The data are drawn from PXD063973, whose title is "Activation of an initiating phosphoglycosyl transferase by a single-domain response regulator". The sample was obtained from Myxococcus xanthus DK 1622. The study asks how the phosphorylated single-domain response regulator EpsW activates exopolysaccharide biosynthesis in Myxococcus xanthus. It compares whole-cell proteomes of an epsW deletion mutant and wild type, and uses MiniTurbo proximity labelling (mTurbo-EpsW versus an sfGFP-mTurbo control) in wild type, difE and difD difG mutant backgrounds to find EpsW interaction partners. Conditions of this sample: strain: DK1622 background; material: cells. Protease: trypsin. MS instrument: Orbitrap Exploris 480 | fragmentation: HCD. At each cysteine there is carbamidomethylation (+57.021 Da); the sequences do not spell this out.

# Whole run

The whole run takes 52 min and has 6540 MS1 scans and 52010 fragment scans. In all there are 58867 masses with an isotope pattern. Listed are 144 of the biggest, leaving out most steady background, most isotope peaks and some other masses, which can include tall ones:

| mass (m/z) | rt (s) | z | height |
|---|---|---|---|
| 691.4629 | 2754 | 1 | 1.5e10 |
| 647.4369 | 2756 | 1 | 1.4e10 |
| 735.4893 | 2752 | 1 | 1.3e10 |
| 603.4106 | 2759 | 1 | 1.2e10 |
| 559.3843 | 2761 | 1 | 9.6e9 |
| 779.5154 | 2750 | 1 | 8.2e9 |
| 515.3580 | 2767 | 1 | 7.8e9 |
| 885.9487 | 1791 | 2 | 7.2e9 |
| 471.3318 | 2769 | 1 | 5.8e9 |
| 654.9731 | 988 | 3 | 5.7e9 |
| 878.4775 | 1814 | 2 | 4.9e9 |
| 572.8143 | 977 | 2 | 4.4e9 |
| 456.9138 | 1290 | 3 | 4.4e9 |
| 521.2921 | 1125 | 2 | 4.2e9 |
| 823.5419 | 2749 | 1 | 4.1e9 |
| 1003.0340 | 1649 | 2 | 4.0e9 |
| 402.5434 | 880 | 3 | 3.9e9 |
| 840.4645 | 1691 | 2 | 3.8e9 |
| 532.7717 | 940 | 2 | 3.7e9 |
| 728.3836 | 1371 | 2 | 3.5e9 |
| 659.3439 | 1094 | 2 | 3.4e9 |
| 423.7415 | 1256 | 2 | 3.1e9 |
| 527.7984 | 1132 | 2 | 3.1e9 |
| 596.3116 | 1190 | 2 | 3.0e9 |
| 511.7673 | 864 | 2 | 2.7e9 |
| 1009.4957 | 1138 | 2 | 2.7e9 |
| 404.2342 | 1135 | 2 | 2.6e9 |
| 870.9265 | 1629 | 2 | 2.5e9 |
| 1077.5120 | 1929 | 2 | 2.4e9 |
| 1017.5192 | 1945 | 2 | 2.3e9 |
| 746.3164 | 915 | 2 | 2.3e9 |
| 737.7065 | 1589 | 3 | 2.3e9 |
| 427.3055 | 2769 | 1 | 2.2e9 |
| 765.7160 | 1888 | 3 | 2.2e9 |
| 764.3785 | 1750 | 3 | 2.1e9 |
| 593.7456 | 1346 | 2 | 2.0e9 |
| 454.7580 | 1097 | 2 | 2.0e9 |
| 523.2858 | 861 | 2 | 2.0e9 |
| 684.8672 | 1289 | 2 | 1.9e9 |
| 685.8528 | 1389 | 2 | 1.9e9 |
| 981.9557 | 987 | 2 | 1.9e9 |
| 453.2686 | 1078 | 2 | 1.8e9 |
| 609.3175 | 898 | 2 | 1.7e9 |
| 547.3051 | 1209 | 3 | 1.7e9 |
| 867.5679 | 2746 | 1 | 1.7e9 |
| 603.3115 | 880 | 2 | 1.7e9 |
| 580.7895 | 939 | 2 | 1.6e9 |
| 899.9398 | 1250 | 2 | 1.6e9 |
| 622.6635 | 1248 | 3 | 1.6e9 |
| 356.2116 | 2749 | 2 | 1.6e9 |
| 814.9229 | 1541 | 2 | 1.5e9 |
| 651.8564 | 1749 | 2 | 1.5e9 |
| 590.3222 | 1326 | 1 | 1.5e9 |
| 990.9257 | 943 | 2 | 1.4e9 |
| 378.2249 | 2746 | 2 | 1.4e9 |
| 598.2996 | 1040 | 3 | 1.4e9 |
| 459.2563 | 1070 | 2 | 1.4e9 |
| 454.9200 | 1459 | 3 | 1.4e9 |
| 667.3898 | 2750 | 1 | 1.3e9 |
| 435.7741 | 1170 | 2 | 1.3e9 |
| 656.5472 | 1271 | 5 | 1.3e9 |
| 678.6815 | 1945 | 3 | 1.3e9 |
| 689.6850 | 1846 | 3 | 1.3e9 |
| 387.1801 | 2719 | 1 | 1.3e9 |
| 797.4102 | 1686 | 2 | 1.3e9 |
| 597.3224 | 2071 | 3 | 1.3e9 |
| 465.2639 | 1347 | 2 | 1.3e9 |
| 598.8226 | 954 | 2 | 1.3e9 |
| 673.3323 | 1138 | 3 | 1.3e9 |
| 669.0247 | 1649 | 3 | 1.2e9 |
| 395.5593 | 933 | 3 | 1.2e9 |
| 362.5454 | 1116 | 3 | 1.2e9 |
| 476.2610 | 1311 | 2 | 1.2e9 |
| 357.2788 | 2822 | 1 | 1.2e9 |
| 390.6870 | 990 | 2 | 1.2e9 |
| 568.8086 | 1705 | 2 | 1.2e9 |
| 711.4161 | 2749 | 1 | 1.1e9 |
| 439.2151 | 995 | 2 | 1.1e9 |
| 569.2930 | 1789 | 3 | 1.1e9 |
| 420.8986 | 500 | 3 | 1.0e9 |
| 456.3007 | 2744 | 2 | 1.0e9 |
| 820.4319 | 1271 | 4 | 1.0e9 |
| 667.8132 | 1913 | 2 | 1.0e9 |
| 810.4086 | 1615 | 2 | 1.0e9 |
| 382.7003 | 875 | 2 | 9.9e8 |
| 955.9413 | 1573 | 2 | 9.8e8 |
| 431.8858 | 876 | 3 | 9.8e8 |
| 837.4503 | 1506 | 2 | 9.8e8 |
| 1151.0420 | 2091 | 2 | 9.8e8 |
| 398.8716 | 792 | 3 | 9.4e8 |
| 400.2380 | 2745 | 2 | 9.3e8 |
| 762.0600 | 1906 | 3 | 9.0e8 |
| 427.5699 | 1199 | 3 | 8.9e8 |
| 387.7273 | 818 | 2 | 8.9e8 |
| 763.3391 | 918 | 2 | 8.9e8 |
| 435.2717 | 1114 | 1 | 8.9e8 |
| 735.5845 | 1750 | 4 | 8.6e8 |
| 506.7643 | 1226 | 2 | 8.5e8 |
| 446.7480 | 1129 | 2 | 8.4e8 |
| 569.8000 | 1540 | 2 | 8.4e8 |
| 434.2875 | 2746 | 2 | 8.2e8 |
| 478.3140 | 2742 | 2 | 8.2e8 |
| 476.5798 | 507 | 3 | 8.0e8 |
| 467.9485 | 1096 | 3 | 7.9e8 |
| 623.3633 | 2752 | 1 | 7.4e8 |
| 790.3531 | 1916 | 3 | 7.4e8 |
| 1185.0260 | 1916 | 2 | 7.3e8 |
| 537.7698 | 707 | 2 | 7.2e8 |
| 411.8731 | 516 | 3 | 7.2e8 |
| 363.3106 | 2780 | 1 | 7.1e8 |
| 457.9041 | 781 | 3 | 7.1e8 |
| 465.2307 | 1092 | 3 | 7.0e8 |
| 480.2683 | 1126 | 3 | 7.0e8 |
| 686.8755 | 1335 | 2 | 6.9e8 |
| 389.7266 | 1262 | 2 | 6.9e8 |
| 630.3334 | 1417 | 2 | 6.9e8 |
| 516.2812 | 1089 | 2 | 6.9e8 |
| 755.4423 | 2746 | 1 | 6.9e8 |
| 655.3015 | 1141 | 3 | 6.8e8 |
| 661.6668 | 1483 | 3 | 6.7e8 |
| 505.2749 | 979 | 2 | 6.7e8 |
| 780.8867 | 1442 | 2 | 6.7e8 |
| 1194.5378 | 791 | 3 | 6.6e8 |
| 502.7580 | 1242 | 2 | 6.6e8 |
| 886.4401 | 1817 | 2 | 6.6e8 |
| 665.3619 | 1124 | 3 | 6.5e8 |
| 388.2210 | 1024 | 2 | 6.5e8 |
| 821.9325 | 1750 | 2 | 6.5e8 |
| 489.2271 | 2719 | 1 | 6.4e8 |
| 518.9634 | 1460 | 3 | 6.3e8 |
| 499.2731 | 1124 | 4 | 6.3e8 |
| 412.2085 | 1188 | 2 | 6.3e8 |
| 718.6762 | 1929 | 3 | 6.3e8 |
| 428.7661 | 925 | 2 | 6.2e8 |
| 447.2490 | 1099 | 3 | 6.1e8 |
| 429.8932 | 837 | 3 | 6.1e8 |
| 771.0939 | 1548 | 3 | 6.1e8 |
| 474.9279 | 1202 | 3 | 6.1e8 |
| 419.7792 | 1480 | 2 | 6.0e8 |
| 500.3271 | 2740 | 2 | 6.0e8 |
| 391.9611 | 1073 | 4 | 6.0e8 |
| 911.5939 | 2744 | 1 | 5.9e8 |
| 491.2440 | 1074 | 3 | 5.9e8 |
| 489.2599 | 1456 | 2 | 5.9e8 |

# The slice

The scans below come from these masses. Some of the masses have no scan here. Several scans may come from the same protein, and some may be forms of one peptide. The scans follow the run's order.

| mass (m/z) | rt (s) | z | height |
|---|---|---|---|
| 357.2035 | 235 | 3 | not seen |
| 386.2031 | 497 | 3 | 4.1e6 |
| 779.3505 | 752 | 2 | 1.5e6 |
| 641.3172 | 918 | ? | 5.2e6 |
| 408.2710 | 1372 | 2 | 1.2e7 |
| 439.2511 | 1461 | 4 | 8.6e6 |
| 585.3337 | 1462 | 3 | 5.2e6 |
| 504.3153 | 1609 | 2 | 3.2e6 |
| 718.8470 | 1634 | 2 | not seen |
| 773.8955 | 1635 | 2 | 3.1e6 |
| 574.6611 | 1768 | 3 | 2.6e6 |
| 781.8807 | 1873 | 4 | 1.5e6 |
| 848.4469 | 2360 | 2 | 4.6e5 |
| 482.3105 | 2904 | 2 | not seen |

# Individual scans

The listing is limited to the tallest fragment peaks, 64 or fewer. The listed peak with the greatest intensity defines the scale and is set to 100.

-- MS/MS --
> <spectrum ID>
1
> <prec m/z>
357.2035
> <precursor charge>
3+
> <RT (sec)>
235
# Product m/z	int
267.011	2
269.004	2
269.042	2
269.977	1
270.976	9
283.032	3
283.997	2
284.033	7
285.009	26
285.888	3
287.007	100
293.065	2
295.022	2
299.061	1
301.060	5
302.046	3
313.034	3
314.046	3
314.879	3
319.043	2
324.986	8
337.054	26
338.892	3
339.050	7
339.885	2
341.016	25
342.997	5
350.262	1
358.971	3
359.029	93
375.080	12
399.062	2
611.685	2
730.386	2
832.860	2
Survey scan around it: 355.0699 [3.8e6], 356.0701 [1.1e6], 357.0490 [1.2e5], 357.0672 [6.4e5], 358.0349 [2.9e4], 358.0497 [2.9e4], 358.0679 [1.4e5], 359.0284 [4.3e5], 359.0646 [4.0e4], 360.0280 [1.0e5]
Possible sequences: none found

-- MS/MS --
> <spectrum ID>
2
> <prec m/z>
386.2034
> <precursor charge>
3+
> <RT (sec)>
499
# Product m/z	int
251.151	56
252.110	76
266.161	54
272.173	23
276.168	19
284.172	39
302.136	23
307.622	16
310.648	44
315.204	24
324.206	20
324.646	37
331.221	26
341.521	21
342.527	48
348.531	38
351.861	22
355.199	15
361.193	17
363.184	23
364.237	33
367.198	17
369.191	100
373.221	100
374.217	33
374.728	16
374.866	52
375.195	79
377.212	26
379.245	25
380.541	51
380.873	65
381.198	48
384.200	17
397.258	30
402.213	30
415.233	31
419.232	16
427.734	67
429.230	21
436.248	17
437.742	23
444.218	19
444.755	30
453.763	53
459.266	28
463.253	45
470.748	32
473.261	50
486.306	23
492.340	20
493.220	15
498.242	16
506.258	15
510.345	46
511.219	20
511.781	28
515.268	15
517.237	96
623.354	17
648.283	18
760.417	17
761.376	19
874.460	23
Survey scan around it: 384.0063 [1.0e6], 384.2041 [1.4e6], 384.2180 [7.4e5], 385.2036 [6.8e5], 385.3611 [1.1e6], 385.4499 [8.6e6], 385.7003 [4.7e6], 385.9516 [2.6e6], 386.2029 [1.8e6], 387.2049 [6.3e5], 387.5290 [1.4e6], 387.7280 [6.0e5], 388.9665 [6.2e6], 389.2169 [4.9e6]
Possible sequences: no confident match

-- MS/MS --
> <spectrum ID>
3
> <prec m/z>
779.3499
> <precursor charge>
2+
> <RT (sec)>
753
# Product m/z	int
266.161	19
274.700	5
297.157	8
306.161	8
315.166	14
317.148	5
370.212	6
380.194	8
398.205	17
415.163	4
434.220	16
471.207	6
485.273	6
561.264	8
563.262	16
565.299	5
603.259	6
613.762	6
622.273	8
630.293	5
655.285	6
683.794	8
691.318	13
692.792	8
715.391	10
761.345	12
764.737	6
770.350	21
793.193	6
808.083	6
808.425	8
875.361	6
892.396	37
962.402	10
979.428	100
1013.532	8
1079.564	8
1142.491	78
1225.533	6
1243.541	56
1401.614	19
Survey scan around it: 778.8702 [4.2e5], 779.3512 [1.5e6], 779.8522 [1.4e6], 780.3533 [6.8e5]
Possible sequences:
1) GVGTTYSNSQEQMR (0.99)
From: Tat (Twin-arginine translocation) pathway signal sequence domain protein (MXAN_1003, Q1DDK9)
Fragment annotation: b4-H2O at 297.157 | y2 at 306.161 | b4 at 315.166 | b5-H2O at 398.205 | y3 at 434.220 | b6-H2O at 561.264 | y4 at 563.262 | y10-NH3++ at 613.762 | y10++ at 622.273 | y5 at 691.318 | y12-NH3++ at 692.792 | precursor-H2O++ at 770.350 | y7-NH3 at 875.361 | y7 at 892.396 | y8-NH3 at 962.402 | y8 at 979.428 | y9 at 1142.491 | y10-H2O at 1225.533 | y10 at 1243.541 | y12 at 1401.614

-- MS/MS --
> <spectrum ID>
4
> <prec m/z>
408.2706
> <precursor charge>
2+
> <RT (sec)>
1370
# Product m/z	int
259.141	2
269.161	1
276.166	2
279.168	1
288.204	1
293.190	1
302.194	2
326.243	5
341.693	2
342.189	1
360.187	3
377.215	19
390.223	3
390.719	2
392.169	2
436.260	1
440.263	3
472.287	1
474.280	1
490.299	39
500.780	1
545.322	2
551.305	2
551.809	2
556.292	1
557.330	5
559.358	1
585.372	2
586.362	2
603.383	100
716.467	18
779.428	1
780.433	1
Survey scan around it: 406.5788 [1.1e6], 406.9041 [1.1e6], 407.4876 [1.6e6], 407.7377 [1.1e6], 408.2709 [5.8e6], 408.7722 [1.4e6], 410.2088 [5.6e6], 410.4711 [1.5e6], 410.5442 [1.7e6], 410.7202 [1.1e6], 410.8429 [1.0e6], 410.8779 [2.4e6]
Possible sequences:
1) VLLLTTR (0.99)
From: Peptidase M54 (MXAN_5623, Q1D0R1)
Fragment annotation: y2-NH3 at 259.141 | y2 at 276.166 | y5-H2O++ at 293.190 | y5++ at 302.194 | b3 at 326.243 | y3-NH3 at 360.187 | y3 at 377.215 | y4-H2O at 472.287 | y4 at 490.299 | y5-H2O at 585.372 | y5-NH3 at 586.362 | y5 at 603.383 | y6 at 716.467

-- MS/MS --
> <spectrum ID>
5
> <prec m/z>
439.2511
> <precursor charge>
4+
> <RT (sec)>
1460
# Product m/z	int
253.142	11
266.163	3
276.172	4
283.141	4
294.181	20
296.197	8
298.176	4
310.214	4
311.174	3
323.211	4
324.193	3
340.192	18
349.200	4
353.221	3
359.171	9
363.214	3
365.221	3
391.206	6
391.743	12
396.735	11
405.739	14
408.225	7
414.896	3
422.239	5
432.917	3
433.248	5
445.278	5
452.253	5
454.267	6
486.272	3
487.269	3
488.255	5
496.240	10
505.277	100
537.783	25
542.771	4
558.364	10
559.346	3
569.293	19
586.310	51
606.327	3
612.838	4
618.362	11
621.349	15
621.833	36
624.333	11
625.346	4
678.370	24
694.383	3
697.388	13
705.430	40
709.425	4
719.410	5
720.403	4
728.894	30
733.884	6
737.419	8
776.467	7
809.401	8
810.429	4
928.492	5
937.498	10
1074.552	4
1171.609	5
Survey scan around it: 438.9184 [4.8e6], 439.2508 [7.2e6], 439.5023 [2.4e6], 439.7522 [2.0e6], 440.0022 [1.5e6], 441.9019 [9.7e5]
Possible sequences:
1) AILTIAPHKDLESAFK (0.99)
From: Peptidase M54 (MXAN_5623, Q1D0R1)
Fragment annotation: y2-H2O at 276.172 | y2 at 294.181 | internal PHK at 363.214 | y3 at 365.221 | y10+++ at 391.206 | y11+++ at 414.896 | y4 at 452.253 | y13+++ at 486.272 | y9++ at 537.783 | y10++ at 586.310 | y11++ at 621.833 | y12++ at 678.370 | y6 at 694.383 | y13++ at 728.894 | y7 at 809.401 | y8 at 937.498 | y9 at 1074.552 | y10 at 1171.609

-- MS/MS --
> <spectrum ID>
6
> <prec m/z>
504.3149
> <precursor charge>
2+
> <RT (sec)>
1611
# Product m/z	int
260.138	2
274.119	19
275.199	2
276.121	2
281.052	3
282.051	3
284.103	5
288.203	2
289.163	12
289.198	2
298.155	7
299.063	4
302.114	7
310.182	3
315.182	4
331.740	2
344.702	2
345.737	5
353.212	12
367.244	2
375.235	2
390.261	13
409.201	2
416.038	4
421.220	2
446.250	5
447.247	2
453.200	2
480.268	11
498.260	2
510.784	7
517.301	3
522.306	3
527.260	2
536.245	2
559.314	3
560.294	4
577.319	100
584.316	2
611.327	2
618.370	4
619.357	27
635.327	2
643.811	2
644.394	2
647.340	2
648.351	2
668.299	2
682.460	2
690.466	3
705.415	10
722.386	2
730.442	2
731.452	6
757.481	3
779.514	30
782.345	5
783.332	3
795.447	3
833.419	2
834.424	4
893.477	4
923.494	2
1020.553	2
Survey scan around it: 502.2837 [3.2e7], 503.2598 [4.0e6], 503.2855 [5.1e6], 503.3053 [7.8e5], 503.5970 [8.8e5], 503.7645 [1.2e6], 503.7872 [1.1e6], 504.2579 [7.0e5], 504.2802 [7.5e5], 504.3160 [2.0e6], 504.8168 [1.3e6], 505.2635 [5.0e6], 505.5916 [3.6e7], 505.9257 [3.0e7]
Possible sequences:
1) VEPLRPILA (0.90)
From: Tat (Twin-arginine translocation) pathway signal sequence domain protein (MXAN_1003, Q1DDK9)
Fragment annotation: y7++ at 390.261 | y6 at 682.460 | y7 at 779.514
Likely also present: HSLDTNNIPFLSR (3+, m/z 505.26): y3 at 375.235 | y4 at 522.306 | y5 at 619.357 | b6 at 668.299 | b7 at 782.345

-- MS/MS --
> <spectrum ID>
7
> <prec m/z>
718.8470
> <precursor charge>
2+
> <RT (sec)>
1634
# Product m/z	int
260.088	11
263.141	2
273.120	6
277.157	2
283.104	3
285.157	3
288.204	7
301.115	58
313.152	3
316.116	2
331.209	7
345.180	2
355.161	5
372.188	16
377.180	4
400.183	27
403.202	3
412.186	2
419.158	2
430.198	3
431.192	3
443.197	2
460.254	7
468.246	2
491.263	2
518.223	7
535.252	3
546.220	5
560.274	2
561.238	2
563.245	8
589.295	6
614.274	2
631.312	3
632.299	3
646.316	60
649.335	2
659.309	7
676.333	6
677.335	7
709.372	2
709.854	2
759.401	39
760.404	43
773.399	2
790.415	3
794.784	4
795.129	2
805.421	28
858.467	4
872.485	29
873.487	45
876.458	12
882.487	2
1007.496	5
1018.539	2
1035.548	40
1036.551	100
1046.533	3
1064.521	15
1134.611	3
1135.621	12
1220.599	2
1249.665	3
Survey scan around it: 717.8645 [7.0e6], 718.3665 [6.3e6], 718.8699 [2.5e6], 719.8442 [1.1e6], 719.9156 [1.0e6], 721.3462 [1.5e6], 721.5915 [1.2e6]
Possible sequences:
1) SGDIGMAPGTFDLR (0.90)
From: Tat (Twin-arginine translocation) pathway signal sequence domain protein (MXAN_1003, Q1DDK9)
Fragment annotation: b3 at 260.088 | y2 at 288.204 | b4-H2O at 355.161 | b5-H2O at 412.186 | b5 at 430.198 | b6 at 561.238 | y7 at 805.421 | y8 at 876.458 | y9 at 1007.496 | y10 at 1064.521
Likely also present: DANVYLIGEEVGR (2+, m/z 717.86): b3 at 301.115 | y3 at 331.209 | b4 at 400.183 | y4 at 460.254 | b5 at 563.245 | y5 at 589.295 | y6 at 646.316 | b6 at 676.333 | y7 at 759.401 | y8 at 872.485 | y9 at 1035.548 | y10 at 1134.611

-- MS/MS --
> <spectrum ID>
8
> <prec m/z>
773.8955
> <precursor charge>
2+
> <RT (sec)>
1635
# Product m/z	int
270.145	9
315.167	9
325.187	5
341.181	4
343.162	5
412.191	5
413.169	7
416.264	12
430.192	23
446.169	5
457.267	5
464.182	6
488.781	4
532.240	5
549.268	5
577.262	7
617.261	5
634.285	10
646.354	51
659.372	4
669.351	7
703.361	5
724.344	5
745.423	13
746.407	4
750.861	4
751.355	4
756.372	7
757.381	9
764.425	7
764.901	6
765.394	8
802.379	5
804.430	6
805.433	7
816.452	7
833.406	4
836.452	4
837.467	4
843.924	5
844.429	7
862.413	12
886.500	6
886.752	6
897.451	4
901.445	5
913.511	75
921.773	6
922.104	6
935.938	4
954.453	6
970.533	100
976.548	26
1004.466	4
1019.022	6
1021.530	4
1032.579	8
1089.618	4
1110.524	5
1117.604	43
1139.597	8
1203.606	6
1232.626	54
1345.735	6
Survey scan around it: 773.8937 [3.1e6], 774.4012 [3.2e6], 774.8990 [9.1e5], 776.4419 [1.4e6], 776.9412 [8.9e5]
Possible sequences:
1) SNIDFGPAVGTELAR (0.99)
From: Tat (Twin-arginine translocation) pathway signal sequence domain protein (MXAN_1003, Q1DDK9)
Fragment annotation: b3 at 315.167 | internal GPAV at 325.187 | internal NID at 343.162 | b4-H2O at 412.191 | b4-NH3 at 413.169 | b4 at 430.192 | y9++ at 457.267 | a5 at 549.268 | b5 at 577.262 | b6-NH3 at 617.261 | b6 at 634.285 | y6 at 646.354 | y7 at 745.423 | precursor-H2O++ at 764.901 | precursor-NH3++ at 765.394 | b8 at 802.379 | y8 at 816.452 | b9 at 901.445 | y9 at 913.511 | y10 at 970.533 | y11 at 1117.604 | y12 at 1232.626 | y13 at 1345.735

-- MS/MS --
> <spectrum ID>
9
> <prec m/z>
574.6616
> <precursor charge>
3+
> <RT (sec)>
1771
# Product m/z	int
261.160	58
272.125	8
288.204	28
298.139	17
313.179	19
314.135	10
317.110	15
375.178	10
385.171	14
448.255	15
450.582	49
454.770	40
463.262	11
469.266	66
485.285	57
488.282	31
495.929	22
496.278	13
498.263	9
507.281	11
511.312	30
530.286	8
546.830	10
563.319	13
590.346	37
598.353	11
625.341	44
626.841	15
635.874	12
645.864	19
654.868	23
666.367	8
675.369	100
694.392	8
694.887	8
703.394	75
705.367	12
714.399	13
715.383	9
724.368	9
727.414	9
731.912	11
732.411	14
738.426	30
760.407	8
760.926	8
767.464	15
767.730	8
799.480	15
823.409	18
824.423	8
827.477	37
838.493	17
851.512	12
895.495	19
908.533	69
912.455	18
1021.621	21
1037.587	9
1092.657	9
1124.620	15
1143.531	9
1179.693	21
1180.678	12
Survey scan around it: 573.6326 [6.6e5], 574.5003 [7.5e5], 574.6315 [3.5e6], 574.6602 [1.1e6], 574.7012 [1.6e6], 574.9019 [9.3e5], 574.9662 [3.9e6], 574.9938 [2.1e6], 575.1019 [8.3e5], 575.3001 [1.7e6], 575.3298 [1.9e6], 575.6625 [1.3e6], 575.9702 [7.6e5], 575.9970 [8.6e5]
Possible sequences:
1) FEARPLIPAELPGVGR (0.90)
From: Tat (Twin-arginine translocation) pathway signal sequence domain protein (MXAN_1003, Q1DDK9)
Fragment annotation: y9++ at 448.255 | y5 at 485.285 | y10-NH3++ at 496.278 | b6 at 714.399 | y7 at 727.414 | a7 at 799.480 | b7 at 827.477 | y9 at 895.495 | b10 at 1124.620
Likely also present: SDNPESAIGLLHAELR (3+, m/z 574.63): y2 at 288.204 | b3 at 317.110 | y4 at 488.282 | y5 at 625.341 | y6 at 738.426 | y7 at 851.512 | y8 at 908.533 | y9 at 1021.621 | y10 at 1092.657 | y11 at 1179.693

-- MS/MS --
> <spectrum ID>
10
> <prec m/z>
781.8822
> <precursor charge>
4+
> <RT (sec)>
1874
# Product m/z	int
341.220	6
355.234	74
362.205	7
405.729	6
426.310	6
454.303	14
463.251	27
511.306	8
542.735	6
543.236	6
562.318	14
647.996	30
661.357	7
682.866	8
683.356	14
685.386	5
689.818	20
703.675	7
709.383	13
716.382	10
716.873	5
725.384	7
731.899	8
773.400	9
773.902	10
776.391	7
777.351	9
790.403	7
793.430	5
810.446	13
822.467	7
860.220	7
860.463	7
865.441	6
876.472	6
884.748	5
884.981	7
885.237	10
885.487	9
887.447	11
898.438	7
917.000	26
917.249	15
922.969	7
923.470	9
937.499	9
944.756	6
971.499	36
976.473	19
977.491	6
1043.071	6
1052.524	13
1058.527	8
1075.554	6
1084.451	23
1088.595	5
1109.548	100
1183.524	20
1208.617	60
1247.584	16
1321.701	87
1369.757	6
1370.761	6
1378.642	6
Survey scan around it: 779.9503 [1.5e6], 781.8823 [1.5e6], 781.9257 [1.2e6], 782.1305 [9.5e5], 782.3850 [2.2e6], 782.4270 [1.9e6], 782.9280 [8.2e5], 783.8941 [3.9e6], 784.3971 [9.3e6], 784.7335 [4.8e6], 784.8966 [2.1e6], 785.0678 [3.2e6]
Possible sequences:
1) GVGSEHSDSVEVPAGMSEPLDAEKLIDEVK (0.60)
From: Peptidase M54 (MXAN_5623, Q1D0R1), if the peptide is right
Fragment annotation: b11++ at 542.735 | b11++ isotope at 543.236 | y18+++ at 647.996 | y12++ at 685.386 | y14++ at 793.430 | y16++ at 887.447 | y17++ at 922.969 | y17++ isotope at 923.470 | y18++ at 971.499 | b11 at 1084.451 | b12 at 1183.524 | y12 at 1369.757 | y12 isotope at 1370.761

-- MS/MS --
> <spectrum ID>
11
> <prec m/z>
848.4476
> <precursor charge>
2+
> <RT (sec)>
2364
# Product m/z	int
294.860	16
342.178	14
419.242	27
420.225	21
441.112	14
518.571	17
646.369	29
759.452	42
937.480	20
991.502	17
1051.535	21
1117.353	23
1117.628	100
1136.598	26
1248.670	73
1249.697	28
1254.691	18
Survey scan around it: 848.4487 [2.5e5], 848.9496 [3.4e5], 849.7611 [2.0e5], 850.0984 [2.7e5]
Possible sequences:
1) ATAGFMGSTLLGGLPFR (0.90)
From: Tat (Twin-arginine translocation) pathway signal sequence domain protein (MXAN_1003, Q1DDK9)
Fragment annotation: y3 at 419.242 | y6 at 646.369 | y7 at 759.452 | y11 at 1117.628 | y12 at 1248.670

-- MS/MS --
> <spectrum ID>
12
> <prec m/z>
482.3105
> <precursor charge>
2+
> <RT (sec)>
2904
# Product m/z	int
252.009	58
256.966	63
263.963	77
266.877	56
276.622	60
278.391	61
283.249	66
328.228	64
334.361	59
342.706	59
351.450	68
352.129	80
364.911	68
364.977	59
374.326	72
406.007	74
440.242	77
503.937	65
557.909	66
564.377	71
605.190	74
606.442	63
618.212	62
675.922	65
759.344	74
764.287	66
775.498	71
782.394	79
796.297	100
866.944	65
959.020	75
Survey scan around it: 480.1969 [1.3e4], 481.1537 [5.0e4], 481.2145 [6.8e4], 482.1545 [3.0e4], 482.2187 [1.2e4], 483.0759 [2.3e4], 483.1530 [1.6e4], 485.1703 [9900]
Possible sequences: none found

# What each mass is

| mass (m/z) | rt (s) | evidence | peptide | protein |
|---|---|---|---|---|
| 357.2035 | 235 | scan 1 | not assigned | - |
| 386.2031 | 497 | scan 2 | not assigned | - |
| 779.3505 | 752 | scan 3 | GVGTTYSNSQEQMR | Tat (Twin-arginine translocation) pathway signal sequence domain protein (Q1DDK9) |
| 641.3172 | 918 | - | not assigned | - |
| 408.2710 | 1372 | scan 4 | VLLLTTR | Peptidase M54 (Q1D0R1) |
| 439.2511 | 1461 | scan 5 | AILTIAPHKDLESAFK | Peptidase M54 (Q1D0R1) |
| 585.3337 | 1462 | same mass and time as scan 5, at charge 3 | AILTIAPHKDLESAFK | Peptidase M54 (Q1D0R1) |
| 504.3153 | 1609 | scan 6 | VEPLRPILA | Tat (Twin-arginine translocation) pathway signal sequence domain protein (Q1DDK9) |
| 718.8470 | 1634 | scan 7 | SGDIGMAPGTFDLR | Tat (Twin-arginine translocation) pathway signal sequence domain protein (Q1DDK9) |
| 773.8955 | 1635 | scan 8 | SNIDFGPAVGTELAR | Tat (Twin-arginine translocation) pathway signal sequence domain protein (Q1DDK9) |
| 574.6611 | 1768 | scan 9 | FEARPLIPAELPGVGR | Tat (Twin-arginine translocation) pathway signal sequence domain protein (Q1DDK9) |
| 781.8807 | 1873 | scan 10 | GVGSEHSDSVEVPAGMSEPLDAEKLIDEVK (uncertain) | Peptidase M54 (Q1D0R1), if the peptide is right |
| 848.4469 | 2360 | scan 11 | ATAGFMGSTLLGGLPFR | Tat (Twin-arginine translocation) pathway signal sequence domain protein (Q1DDK9) |
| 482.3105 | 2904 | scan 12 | not assigned | - |

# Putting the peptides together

- Scans 3, 6, 7, 8, 9 and 11: 6 peptides of Tat (Twin-arginine translocation) pathway signal sequence domain protein (MXAN_1003, Q1DDK9). These scans cover residues 24-40, 100-130, 252-265, 422-435 and 468-476 of its 476 residues.
- Scans 4 and 5: 2 peptides of Peptidase M54 (MXAN_5623, Q1D0R1). These scans cover residues 66-72 and 97-112 of its 170 residues. Scan 10 may belong here too.